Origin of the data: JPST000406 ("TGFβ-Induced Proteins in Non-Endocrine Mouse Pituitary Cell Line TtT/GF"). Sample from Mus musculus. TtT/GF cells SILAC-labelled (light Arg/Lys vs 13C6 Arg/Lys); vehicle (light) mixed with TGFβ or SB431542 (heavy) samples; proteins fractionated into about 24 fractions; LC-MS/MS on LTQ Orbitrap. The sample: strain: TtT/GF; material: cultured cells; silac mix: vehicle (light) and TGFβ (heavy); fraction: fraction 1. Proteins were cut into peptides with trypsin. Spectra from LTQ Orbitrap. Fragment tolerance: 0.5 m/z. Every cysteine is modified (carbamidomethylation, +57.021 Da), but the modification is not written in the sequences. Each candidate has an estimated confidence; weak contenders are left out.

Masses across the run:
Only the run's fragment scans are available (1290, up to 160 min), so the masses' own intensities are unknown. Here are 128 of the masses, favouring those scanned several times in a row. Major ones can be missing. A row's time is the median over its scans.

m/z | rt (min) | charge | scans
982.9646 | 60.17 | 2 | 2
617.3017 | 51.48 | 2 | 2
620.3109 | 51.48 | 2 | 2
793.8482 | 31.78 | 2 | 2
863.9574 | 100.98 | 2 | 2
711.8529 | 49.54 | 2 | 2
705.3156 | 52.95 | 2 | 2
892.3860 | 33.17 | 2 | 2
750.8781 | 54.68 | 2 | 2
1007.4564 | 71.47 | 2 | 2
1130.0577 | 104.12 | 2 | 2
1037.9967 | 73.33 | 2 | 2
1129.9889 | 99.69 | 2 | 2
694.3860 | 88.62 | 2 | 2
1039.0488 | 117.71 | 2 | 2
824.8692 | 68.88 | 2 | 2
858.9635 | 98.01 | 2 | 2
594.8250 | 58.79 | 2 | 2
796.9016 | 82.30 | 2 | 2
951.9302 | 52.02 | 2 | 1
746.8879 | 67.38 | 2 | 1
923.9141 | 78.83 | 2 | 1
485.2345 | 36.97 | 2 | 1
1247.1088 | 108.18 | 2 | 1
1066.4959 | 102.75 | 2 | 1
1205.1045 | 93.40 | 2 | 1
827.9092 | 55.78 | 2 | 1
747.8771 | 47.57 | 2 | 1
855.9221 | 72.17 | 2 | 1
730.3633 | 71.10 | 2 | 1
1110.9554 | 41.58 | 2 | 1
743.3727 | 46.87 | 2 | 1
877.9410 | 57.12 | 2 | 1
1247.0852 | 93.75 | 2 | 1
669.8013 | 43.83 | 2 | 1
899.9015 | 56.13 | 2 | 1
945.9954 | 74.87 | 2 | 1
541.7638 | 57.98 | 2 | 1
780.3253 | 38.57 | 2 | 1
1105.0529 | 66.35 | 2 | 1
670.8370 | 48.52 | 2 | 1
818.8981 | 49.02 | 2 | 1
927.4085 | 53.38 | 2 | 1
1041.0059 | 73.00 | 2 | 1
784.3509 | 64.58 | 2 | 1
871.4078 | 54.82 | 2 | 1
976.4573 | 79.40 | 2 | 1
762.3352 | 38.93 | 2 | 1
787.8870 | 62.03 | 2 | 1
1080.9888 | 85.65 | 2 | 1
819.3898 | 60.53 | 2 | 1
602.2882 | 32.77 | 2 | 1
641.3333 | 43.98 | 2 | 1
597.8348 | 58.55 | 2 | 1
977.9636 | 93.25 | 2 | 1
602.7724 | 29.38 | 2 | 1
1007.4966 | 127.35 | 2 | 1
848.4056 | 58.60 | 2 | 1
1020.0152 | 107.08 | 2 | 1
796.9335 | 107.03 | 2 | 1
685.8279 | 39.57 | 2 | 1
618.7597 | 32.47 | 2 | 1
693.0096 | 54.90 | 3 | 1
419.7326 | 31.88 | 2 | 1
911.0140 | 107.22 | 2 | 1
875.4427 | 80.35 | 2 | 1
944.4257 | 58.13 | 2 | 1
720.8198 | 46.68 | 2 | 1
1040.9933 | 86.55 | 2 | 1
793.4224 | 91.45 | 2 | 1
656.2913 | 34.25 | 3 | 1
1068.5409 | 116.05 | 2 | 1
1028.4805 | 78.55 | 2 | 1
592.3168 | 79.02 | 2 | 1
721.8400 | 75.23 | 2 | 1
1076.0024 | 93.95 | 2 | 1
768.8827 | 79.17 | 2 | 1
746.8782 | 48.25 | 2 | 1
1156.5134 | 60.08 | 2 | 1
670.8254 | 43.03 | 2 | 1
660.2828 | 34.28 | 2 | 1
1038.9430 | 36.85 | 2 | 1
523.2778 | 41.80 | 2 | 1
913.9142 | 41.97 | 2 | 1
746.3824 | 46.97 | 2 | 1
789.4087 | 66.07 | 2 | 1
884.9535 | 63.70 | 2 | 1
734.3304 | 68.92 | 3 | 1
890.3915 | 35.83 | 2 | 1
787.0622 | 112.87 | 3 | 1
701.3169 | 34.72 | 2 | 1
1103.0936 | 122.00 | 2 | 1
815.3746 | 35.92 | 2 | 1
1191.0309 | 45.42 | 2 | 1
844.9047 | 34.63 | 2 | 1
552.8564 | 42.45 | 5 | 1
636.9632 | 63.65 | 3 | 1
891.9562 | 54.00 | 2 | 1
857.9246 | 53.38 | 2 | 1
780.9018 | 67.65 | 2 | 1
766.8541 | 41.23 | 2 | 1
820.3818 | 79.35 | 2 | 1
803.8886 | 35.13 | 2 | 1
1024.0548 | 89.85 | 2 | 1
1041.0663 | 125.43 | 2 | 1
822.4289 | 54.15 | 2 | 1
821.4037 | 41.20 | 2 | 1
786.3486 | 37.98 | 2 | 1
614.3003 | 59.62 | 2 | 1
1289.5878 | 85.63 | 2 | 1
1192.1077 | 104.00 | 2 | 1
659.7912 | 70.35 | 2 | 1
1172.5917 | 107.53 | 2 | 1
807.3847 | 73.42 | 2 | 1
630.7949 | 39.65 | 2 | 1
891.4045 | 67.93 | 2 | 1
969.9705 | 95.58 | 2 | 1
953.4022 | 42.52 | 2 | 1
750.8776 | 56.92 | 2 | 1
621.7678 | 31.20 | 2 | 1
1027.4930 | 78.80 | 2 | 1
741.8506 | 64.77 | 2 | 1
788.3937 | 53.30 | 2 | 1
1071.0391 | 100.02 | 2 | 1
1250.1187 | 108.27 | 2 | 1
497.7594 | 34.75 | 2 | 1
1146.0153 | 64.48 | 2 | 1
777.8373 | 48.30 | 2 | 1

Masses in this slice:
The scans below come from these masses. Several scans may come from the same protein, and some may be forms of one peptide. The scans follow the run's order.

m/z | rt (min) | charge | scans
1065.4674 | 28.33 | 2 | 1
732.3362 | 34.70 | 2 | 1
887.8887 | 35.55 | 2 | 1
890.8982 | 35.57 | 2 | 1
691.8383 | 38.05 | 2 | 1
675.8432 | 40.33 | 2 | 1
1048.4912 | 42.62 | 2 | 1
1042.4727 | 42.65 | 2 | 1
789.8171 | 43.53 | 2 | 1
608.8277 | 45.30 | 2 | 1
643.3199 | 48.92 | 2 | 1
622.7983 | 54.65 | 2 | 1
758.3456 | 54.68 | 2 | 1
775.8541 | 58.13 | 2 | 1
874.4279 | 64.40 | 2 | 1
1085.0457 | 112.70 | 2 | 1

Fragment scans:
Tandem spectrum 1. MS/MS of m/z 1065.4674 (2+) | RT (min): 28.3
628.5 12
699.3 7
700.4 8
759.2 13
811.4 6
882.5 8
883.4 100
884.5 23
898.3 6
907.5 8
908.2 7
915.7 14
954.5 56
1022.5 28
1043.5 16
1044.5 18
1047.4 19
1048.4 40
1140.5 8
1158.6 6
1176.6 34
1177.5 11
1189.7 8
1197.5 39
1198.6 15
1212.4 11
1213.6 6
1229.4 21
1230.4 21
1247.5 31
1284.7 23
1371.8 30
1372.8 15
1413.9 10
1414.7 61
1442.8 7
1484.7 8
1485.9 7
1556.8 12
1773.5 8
Candidate sequences:
1. VTDEENASSGADAPSASDTTAK[Label:13C(6)] (prob. 99%)
Protein: E3 SUMO-protein ligase RanBP2 (Ranbp2, Q9ERU9)
Explained peaks: 628.5 = y6; 699.3 = y7; 759.2 = b7; 883.4 = y9; 884.5 = y9 iso1; 908.2 = y19++; 954.5 = y10; 1043.5 = b11-H2O; 1044.5 = b11-NH3; 1140.5 = y12; 1158.6 = b12-H2O; 1176.6 = b12; 1177.5 = b12 iso1; 1197.5 = y13; 1198.6 = y13 iso1; 1229.4 = b13-H2O; 1247.5 = b13; 1284.7 = y14; 1371.8 = y15; 1372.8 = y15 iso1; 1414.7 = b15-NH3; 1442.8 = y16; 1484.7 = b16-H2O; 1485.9 = b16-H2O iso1; 1556.8 = y17

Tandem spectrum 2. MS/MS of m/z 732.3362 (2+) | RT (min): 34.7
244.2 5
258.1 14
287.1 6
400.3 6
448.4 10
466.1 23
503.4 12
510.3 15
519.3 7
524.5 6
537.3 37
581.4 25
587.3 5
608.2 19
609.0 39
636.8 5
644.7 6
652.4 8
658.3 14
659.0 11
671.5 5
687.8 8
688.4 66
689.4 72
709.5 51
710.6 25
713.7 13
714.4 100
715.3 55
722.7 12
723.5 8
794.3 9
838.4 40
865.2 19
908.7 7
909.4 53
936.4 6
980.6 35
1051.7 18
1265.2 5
Candidate sequences:
1. EPGEAAAEGAAEEAR[Label:13C(6)] (prob. 99%)
Protein: Golgi resident protein GCP60 (Acbd3, Q8BMP6)
Explained peaks: 466.1 = b5-H2O; 510.3 = y4; 537.3 = b6-H2O; 581.4 = y5; 608.2 = b7-H2O; 652.4 = y6; 659.0 = y14-H2O++; 709.5 = y7; 710.6 = y7 iso1; 794.3 = b9-H2O; 838.4 = y8; 909.4 = y9; 936.4 = b11-H2O; 980.6 = y10; 1051.7 = y11

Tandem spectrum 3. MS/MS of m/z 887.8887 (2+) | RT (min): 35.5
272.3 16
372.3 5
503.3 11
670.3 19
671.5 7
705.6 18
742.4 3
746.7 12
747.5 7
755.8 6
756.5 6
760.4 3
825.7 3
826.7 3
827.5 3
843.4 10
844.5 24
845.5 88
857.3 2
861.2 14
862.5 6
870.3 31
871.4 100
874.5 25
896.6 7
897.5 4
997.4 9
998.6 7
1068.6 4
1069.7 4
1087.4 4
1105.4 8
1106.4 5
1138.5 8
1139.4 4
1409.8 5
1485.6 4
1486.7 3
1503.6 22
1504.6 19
Candidate sequences:
1. YTTPEDATPEPGEDPR (prob. 90%)
Protein: Guanine nucleotide-binding protein G(s) subunit alpha isoforms XLas (Gnas, Q6R0H7)
Explained peaks: 272.3 = y2; 670.3 = y6; 671.5 = y6 iso1; 705.6 = y13++; 746.7 = y14-H2O++; 755.8 = y14++; 760.4 = b7-H2O; 861.2 = b8-H2O; 896.6 = y8; 897.5 = y8 iso1; 997.4 = y9; 998.6 = y9 iso1; 1068.6 = y10; 1087.4 = b10-H2O; 1105.4 = b10; 1106.4 = b10 iso1; 1409.8 = y13; 1485.6 = b14-H2O; 1486.7 = b14-H2O iso1; 1503.6 = b14; 1504.6 = b14 iso1

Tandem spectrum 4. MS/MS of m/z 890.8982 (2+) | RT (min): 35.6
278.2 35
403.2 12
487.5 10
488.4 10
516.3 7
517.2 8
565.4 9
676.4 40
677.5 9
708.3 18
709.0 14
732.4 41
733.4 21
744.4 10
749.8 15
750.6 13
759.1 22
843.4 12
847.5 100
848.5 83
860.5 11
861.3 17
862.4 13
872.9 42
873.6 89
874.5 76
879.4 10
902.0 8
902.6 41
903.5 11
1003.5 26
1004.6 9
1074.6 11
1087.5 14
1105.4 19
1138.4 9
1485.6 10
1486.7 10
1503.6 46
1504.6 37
Compared with scan 3, this peptide measures about 6.02 Da heavier. The peaks in common include scan 3's b10 and b14. Shifted by that mass: scan 3's y2 to 278.2, y6 to 676.4, y8 to 902.6, y9 to 1003.5, y10 to 1074.6.
Candidate sequences:
1. YTTPEDATPEPGEDPR[Label:13C(6)] (prob. 90%)
Protein: Guanine nucleotide-binding protein G(s) subunit alpha isoforms XLas (Gnas, Q6R0H7)
Explained peaks: 278.2 = y2; 676.4 = y6; 677.5 = y6 iso1; 708.3 = y13++; 749.8 = y14-H2O++; 759.1 = y14++; 861.3 = b8-H2O; 879.4 = b8; 902.6 = y8; 903.5 = y8 iso1; 1003.5 = y9; 1004.6 = y9 iso1; 1074.6 = y10; 1087.5 = b10-H2O; 1105.4 = b10; 1485.6 = b14-H2O; 1486.7 = b14-H2O iso1; 1503.6 = b14; 1504.6 = b14 iso1

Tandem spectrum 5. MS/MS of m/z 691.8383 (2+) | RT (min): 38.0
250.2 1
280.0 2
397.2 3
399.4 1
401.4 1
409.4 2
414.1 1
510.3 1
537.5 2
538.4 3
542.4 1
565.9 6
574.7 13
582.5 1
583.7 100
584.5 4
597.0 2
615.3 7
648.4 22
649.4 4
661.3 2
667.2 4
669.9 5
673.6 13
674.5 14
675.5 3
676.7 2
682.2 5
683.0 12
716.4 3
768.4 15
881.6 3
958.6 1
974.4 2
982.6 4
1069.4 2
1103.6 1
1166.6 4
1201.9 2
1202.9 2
Candidate sequences:
1. TDPSTLTEEEVR[Label:13C(6)] (prob. 99%)
Protein: Monofunctional C1-tetrahydrofolate synthase, mitochondrial (Mthfd1l, Q3V3R1)
Explained peaks: 409.4 = y3; 538.4 = y4; 574.7 = y10-H2O++; 583.7 = y10++; 615.3 = b6; 667.2 = y5; 683.0 = precursor-H2O++; 716.4 = b7; 768.4 = y6; 881.6 = y7; 982.6 = y8; 1103.6 = b10; 1166.6 = y10

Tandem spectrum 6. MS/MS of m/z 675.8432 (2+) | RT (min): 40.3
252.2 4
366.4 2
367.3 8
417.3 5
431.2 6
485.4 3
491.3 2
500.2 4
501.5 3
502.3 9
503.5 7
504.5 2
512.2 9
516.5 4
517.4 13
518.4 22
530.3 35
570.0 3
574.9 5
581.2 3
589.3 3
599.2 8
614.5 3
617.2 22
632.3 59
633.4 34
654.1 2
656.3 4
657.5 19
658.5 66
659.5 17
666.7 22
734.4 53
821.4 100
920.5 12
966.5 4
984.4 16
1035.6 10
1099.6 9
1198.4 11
Candidate sequences:
1. SDIDVSGPNVDVK[Label:13C(6)] (prob. 99%)
Protein: AHNAK nucleoprotein (Ahnak, E9Q616)
Explained peaks: 252.2 = y2; 367.3 = y3; 431.2 = b4; 502.3 = a5; 512.2 = b5-H2O; 518.4 = y10++; 530.3 = b5; 574.9 = y11++; 589.3 = a6; 599.2 = b6-H2O; 617.2 = b6; 632.3 = y12++; 656.3 = b7-H2O; 666.7 = precursor-H2O++; 734.4 = y7; 821.4 = y8; 920.5 = y9; 966.5 = b10-H2O; 984.4 = b10; 1035.6 = y10; 1099.6 = b11; 1198.4 = b12

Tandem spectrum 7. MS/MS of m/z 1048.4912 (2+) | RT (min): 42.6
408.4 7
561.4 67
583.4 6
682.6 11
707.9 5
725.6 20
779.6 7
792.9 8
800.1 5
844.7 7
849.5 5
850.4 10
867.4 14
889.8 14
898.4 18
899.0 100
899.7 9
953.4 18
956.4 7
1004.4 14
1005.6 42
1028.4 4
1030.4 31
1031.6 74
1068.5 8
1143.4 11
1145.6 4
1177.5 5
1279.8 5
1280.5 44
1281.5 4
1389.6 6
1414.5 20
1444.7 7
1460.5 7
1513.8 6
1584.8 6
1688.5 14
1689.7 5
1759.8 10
Candidate sequences:
1. IADPDAVK[Label:13C(6)]PDDWDEDAPSK[Label:13C(6)] (prob. 99%)
Protein: Calnexin (Canx, P35564)
Explained peaks: 408.4 = y4; 583.4 = b6; 682.6 = b7; 707.9 = y12++; 792.9 = y14++; 850.4 = y15++; 889.8 = y16-H2O++; 899.0 = y16++; 953.4 = y8; 956.4 = y17++; 1028.4 = b10; 1068.5 = y9; 1143.4 = b11; 1280.5 = y11; 1281.5 = y11 iso1; 1414.5 = y12; 1444.7 = b13; 1513.8 = y13; 1584.8 = y14; 1688.5 = b15; 1689.7 = b15 iso1; 1759.8 = b16

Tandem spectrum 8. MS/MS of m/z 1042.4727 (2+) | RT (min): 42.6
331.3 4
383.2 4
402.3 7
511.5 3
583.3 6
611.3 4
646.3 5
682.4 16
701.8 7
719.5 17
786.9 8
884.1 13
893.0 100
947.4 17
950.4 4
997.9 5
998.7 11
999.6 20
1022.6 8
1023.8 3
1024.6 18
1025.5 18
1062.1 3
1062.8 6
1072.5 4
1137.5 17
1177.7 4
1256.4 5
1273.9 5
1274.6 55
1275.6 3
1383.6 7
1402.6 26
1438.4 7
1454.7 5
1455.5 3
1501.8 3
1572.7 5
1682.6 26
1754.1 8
Relative to scan 7, this peptide measures about 12.04 Da lighter. Shared peaks include that scan's b6 and b7. Moved by the same mass, divided by the ion's charge: that scan's y12 to 1402.6, y12++ to 701.8, y13 to 1501.8, y14 to 1572.7, y14++ to 786.9.
Candidate sequences:
1. IADPDAVKPDDWDEDAPSK (prob. 99%)
Protein: Calnexin (Canx, P35564)
Explained peaks: 331.3 = y3; 402.3 = y4; 583.3 = b6; 646.3 = y6; 682.4 = b7; 701.8 = y12++; 786.9 = y14++; 884.1 = y16-H2O++; 893.0 = y16++; 947.4 = y8; 950.4 = y17++; 1022.6 = b10; 1137.5 = b11; 1256.4 = y11-H2O; 1274.6 = y11; 1275.6 = y11 iso1; 1402.6 = y12; 1501.8 = y13; 1572.7 = y14; 1682.6 = b15

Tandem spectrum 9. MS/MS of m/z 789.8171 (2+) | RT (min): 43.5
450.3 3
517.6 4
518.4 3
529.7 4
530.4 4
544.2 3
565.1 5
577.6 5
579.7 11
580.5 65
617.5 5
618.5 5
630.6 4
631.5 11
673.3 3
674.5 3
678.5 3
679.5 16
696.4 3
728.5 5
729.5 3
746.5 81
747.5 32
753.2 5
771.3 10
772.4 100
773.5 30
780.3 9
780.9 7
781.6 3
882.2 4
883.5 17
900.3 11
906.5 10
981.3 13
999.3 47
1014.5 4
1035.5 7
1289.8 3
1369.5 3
Candidate sequences:
1. CECDMGFVPSADGK[Label:13C(6)] (prob. 99%)
Protein: Fibrillin-1 (Fbn1, Q61554)
Explained peaks: 450.3 = b3; 565.1 = b4; 580.5 = y6; 679.5 = y7; 753.2 = b6; 780.9 = precursor-H2O++; 882.2 = b7-H2O; 883.5 = y9; 900.3 = b7; 981.3 = b8-H2O; 999.3 = b8; 1014.5 = y10; 1369.5 = b12

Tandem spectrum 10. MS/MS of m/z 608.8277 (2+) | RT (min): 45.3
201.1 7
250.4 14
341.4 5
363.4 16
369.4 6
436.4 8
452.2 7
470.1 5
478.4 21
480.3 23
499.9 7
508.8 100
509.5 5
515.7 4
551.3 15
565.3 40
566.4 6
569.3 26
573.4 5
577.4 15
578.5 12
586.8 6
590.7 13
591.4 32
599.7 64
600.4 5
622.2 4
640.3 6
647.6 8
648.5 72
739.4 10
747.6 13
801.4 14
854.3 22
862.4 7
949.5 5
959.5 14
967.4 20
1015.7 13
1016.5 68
Candidate sequences:
1. AEGPDVAVDLPK[Label:13C(6)] (prob. 99%)
Protein: AHNAK nucleoprotein (Ahnak, E9Q616)
Explained peaks: 201.1 = b2; 250.4 = y2; 363.4 = y3; 452.2 = b5-H2O; 470.1 = b5; 478.4 = y4; 480.3 = y9++; 499.9 = y10-H2O++; 508.8 = y10++; 551.3 = b6-H2O; 569.3 = b6; 573.4 = y11++; 577.4 = y5; 599.7 = precursor-H2O++; 622.2 = b7-H2O; 640.3 = b7; 648.5 = y6; 739.4 = b8; 747.6 = y7; 854.3 = b9; 862.4 = y8; 949.5 = b10-H2O; 959.5 = y9; 967.4 = b10; 1016.5 = y10

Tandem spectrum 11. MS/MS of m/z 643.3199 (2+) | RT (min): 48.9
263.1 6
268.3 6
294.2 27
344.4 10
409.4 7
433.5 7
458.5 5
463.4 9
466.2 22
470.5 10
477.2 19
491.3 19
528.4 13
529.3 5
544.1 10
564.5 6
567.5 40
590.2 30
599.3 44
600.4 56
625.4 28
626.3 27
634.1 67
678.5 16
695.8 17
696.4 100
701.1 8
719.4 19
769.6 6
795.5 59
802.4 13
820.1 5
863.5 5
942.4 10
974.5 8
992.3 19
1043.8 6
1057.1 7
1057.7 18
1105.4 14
Candidate sequences:
1. LDDFVETGDIR[Label:13C(6)] (prob. 99%)
Protein: Lysosome membrane protein 2 (Scarb2, O35114)
Explained peaks: 294.2 = y2; 344.4 = b3; 409.4 = y3; 466.2 = y4; 491.3 = b4; 567.5 = y5; 590.2 = b5; 634.1 = precursor-H2O++; 678.5 = y6-H2O; 696.4 = y6; 719.4 = b6; 795.5 = y7; 802.4 = b7-H2O; 942.4 = y8; 974.5 = b9-H2O; 992.3 = b9; 1057.7 = y9; 1105.4 = b10

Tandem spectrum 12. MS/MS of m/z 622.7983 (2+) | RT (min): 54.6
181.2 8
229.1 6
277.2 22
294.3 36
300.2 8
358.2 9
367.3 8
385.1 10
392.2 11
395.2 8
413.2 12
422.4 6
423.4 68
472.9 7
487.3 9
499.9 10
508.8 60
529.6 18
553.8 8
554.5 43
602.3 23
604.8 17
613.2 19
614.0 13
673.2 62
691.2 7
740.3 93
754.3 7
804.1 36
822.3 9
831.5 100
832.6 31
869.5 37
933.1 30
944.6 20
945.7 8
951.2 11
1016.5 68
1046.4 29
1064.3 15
Candidate sequences:
1. EVFEDAMEIR[Label:13C(6)] (prob. 99%)
Protein: Nucleolin (Ncl, P09405)
Explained peaks: 181.2 = y1; 229.1 = b2; 277.2 = y2-NH3; 294.3 = y2; 358.2 = b3-H2O; 423.4 = y3; 487.3 = b4-H2O; 499.9 = y8-H2O++; 508.8 = y8++; 554.5 = y4; 602.3 = b5-H2O; 614.0 = precursor-H2O++; 691.2 = b6; 740.3 = y6; 822.3 = b7; 869.5 = y7; 951.2 = b8; 1016.5 = y8; 1046.4 = b9-H2O; 1064.3 = b9

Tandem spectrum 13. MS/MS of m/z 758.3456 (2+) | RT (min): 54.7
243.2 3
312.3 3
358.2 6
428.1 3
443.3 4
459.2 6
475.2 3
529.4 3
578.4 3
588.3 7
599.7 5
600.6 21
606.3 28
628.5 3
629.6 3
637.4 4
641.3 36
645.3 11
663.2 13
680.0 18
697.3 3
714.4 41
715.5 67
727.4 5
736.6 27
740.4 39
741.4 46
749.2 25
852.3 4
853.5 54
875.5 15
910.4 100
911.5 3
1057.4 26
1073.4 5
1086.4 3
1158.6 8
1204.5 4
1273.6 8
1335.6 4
Candidate sequences:
1. LEDTFGPDPTMMR[Label:13C(6)] (prob. 99%)
Protein: CCN family member 2 (Ccn2, P29268)
Explained peaks: 243.2 = b2; 312.3 = y2; 358.2 = b3; 443.3 = y3; 459.2 = b4; 529.4 = y9++; 578.4 = a5; 588.3 = b5-H2O; 606.3 = b5; 628.5 = y11-H2O++; 637.4 = y11++; 641.3 = y5; 645.3 = b6-H2O; 663.2 = b6; 749.2 = precursor-H2O++; 853.5 = y7; 875.5 = b8; 910.4 = y8; 911.5 = y8 iso1; 1057.4 = y9; 1073.4 = b10; 1158.6 = y10; 1204.5 = b11; 1273.6 = y11; 1335.6 = b12

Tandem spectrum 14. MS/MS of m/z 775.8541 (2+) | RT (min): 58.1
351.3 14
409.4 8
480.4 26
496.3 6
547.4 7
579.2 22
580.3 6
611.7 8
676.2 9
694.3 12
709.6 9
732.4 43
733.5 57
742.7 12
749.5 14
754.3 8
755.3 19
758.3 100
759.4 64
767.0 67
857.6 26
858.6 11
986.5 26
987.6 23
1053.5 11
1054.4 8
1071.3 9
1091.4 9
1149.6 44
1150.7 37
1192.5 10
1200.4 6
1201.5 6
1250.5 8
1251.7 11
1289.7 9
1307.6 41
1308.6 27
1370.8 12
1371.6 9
Candidate sequences:
1. DQGTYEDYVEGLR[Label:13C(6)] (prob. 99%)
Protein: Myosin light polypeptide 6 (Myl6, Q60605)
Explained peaks: 351.3 = y3; 480.4 = y4; 547.4 = b5-H2O; 694.3 = b6; 709.6 = y12-H2O++; 767.0 = precursor-H2O++; 857.6 = y7; 858.6 = y7 iso1; 986.5 = y8; 1053.5 = b9-H2O; 1149.6 = y9; 1150.7 = y9 iso1; 1200.4 = b10; 1201.5 = b10 iso1; 1289.7 = y11-H2O; 1307.6 = y11; 1308.6 = y11 iso1; 1370.8 = b12; 1371.6 = b12 iso1

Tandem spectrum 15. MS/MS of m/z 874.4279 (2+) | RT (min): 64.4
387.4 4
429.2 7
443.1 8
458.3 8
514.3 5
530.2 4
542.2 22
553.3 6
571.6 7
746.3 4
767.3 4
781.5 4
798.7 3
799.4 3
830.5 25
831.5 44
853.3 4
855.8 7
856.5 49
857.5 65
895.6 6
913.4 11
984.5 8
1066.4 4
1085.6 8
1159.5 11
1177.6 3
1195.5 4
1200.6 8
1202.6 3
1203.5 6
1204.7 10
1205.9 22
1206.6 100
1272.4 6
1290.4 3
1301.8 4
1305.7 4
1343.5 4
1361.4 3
Candidate sequences:
1. VDIDVPDVNVEGPDMK[Label:13C(6)] (prob. 90%)
Protein: AHNAK nucleoprotein (Ahnak, E9Q616)
Explained peaks: 443.1 = b4; 514.3 = a5; 542.2 = b5; 553.3 = y5; 767.3 = y14++; 781.5 = y7; 895.6 = y8; 1066.4 = b10; 1177.6 = b11-H2O; 1195.5 = b11; 1206.6 = y11; 1305.7 = y12

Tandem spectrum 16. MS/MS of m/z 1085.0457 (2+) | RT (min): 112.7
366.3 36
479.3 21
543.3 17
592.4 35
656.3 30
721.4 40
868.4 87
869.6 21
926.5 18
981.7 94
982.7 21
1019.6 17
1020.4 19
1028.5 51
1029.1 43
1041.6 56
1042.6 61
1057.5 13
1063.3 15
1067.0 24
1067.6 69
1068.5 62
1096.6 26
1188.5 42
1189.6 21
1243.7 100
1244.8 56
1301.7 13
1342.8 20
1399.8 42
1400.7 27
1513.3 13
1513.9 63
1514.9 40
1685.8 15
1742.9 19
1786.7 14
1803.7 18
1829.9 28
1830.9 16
Candidate sequences:
1. IPESGGDNGVFDIFELIGGAR[Label:13C(6)] (prob. 99%)
Protein: Thrombospondin-1 (Thbs1, P35441)
Explained peaks: 366.3 = y4; 479.3 = y5; 592.4 = y6; 656.3 = b7; 721.4 = y7; 868.4 = y8; 869.6 = y8 iso1; 926.5 = b10; 981.7 = y9; 982.7 = y9 iso1; 1019.6 = y20-H2O++; 1028.5 = y20++; 1096.6 = y10; 1188.5 = b12; 1189.6 = b12 iso1; 1243.7 = y11; 1244.8 = y11 iso1; 1301.7 = b13; 1342.8 = y12; 1399.8 = y13; 1400.7 = y13 iso1; 1513.9 = y14; 1514.9 = y14 iso1; 1685.8 = y16; 1742.9 = y17; 1829.9 = y18; 1830.9 = y18 iso1

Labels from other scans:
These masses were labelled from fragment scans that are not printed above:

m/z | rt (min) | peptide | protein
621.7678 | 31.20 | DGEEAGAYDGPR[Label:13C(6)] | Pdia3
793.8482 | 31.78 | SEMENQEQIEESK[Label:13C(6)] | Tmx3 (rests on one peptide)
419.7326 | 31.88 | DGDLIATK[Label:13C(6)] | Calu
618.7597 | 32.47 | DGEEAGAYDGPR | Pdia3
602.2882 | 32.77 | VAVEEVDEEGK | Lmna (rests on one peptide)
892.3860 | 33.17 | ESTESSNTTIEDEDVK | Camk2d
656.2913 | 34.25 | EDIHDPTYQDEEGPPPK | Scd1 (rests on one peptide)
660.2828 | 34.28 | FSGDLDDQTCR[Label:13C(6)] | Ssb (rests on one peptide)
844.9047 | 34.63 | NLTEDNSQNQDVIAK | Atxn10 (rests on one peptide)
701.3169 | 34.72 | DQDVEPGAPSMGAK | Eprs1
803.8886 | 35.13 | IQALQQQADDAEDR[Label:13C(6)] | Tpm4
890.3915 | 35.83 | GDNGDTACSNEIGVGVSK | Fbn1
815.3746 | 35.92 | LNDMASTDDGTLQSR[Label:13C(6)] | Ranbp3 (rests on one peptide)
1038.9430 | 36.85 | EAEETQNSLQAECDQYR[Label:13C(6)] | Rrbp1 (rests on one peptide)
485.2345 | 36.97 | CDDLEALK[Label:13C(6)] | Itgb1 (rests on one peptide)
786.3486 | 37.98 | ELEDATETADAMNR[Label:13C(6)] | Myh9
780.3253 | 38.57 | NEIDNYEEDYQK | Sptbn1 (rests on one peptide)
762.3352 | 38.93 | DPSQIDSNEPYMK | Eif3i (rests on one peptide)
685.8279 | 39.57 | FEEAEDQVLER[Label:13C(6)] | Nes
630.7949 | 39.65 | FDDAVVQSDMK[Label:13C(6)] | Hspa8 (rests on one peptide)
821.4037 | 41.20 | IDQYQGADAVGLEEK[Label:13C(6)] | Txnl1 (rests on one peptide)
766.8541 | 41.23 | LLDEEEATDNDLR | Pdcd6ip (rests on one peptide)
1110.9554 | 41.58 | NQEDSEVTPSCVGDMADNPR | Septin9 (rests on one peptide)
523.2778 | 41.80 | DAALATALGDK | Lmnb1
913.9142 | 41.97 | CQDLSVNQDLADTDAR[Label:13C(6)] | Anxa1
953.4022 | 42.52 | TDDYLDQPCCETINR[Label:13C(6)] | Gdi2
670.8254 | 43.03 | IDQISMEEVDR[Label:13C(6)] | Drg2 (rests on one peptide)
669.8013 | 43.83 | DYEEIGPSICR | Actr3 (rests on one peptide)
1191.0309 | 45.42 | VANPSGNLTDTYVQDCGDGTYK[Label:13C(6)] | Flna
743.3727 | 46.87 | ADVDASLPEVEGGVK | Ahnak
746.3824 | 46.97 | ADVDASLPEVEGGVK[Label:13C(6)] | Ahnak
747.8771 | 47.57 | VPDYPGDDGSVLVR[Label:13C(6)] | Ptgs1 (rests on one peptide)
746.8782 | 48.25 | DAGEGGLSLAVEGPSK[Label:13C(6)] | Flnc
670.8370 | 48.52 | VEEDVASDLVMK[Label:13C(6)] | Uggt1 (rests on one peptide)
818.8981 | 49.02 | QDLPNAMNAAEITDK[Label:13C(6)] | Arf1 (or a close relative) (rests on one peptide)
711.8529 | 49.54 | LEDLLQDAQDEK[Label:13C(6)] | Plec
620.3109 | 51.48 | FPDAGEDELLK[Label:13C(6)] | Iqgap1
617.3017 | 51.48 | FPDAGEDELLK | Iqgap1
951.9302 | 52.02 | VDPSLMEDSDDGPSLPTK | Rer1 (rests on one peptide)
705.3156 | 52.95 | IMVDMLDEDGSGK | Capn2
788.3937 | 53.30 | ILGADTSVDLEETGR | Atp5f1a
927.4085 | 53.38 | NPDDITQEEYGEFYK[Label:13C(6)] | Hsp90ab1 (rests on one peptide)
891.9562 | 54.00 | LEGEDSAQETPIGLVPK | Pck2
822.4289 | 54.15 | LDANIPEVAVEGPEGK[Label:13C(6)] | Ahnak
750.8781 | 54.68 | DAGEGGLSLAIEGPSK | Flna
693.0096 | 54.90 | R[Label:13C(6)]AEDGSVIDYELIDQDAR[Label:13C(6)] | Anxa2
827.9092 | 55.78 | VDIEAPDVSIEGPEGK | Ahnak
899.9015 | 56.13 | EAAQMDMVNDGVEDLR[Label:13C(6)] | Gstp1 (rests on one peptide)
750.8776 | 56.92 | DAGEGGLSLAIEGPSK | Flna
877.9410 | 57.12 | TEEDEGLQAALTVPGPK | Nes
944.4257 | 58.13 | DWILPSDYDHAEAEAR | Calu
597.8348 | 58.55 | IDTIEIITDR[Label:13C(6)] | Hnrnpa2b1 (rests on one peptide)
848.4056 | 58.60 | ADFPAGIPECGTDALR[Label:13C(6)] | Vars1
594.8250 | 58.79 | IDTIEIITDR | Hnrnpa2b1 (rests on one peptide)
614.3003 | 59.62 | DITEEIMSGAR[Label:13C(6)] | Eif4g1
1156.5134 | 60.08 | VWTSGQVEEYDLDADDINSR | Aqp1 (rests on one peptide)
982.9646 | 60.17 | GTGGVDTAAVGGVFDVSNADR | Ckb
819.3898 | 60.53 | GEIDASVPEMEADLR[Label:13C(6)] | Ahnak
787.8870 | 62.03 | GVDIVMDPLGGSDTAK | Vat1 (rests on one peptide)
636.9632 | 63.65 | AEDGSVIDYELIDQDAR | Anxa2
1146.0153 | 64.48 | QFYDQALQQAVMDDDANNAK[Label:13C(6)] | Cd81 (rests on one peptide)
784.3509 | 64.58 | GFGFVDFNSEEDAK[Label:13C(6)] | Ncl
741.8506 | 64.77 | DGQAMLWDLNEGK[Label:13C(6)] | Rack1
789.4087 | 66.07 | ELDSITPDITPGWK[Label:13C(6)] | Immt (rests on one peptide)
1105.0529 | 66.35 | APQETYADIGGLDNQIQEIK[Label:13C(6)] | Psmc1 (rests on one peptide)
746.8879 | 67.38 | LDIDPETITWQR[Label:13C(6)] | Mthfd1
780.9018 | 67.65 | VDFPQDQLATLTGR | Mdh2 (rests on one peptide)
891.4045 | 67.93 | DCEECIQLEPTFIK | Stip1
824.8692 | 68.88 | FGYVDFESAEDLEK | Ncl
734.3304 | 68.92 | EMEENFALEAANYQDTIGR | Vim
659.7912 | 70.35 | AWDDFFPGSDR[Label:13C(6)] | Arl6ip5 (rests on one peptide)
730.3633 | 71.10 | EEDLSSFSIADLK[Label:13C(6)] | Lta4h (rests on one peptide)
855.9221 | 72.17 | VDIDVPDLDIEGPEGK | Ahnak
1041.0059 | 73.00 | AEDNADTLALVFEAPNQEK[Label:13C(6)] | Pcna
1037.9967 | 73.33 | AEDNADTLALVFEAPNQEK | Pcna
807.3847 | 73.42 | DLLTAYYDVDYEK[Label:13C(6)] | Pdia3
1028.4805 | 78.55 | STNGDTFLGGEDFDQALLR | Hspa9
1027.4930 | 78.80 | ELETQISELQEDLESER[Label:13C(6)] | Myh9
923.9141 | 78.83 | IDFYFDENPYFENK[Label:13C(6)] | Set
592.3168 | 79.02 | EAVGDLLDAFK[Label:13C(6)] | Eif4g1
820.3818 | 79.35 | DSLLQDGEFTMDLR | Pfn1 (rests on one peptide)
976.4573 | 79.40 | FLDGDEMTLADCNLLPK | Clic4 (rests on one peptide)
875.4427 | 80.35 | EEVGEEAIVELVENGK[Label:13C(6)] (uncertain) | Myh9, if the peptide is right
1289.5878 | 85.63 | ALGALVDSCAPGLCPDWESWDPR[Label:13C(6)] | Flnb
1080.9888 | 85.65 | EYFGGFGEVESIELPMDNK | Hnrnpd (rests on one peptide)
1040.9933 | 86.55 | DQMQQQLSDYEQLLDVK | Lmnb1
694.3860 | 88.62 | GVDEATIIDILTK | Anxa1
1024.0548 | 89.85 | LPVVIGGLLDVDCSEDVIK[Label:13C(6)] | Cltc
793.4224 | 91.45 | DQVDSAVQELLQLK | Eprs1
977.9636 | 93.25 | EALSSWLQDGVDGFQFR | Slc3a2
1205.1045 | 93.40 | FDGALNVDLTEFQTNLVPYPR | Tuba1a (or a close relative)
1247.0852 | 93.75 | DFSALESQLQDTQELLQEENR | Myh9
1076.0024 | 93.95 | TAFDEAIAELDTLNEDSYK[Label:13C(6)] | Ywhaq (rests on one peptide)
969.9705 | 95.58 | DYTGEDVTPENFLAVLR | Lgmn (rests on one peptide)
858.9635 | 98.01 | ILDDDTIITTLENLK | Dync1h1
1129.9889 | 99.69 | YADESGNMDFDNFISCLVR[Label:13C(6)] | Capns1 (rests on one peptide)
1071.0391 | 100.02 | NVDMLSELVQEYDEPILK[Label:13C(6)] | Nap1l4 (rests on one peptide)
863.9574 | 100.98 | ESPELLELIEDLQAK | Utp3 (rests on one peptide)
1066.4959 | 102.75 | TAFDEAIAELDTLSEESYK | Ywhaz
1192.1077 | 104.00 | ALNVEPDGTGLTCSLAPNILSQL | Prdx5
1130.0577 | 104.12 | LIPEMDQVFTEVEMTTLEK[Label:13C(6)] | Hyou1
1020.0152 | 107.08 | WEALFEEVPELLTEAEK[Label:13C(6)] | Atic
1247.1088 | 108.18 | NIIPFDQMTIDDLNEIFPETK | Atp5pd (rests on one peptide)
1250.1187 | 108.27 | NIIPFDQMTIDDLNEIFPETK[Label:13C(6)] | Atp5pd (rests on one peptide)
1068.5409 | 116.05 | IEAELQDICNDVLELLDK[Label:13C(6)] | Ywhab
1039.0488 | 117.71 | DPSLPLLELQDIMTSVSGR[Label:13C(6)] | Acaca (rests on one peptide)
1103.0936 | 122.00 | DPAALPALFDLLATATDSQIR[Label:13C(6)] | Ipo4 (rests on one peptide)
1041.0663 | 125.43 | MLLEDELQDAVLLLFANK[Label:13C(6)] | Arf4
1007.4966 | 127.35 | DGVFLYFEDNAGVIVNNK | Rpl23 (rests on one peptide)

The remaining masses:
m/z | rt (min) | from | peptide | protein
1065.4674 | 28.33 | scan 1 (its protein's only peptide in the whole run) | VTDEENASSGADAPSASDTTAK[Label:13C(6)] | Ranbp2 (rests on one peptide)
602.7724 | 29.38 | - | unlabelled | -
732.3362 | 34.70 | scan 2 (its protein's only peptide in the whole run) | EPGEAAAEGAAEEAR[Label:13C(6)] | Acbd3 (rests on one peptide)
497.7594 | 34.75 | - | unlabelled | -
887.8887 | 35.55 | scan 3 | YTTPEDATPEPGEDPR | Gnas
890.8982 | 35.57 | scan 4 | YTTPEDATPEPGEDPR[Label:13C(6)] | Gnas
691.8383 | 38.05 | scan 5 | TDPSTLTEEEVR[Label:13C(6)] | Mthfd1l
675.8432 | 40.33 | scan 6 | SDIDVSGPNVDVK[Label:13C(6)] | Ahnak
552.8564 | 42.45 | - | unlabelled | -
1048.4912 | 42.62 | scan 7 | IADPDAVK[Label:13C(6)]PDDWDEDAPSK[Label:13C(6)] | Canx
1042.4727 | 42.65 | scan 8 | IADPDAVKPDDWDEDAPSK | Canx
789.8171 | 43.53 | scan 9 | CECDMGFVPSADGK[Label:13C(6)] | Fbn1
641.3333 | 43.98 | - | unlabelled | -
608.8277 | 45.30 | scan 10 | AEGPDVAVDLPK[Label:13C(6)] | Ahnak
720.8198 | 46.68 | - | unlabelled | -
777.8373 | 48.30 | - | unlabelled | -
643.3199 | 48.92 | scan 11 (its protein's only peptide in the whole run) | LDDFVETGDIR[Label:13C(6)] | Scarb2 (rests on one peptide)
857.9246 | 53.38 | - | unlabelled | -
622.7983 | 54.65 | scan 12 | EVFEDAMEIR[Label:13C(6)] | Ncl
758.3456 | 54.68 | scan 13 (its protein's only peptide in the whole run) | LEDTFGPDPTMMR[Label:13C(6)] | Ccn2 (rests on one peptide)
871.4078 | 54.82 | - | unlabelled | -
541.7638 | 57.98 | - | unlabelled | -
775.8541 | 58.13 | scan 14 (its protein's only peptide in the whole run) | DQGTYEDYVEGLR[Label:13C(6)] | Myl6 (rests on one peptide)
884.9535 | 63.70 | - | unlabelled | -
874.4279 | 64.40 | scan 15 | VDIDVPDVNVEGPDMK[Label:13C(6)] | Ahnak
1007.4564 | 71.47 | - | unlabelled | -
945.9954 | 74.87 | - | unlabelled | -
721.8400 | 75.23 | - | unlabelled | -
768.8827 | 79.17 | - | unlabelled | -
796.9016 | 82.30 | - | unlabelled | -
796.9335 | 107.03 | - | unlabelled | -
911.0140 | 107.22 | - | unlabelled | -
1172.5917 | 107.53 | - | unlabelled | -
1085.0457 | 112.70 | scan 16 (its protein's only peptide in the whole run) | IPESGGDNGVFDIFELIGGAR[Label:13C(6)] | Thbs1 (rests on one peptide)
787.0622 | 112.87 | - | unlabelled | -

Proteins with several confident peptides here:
- Scans 6, 10 and 15: 3 peptides of AHNAK nucleoprotein (Ahnak, E9Q616). These scans cover residues 903-915, 3217-3228 and 4594-4609 of its 5656 residues.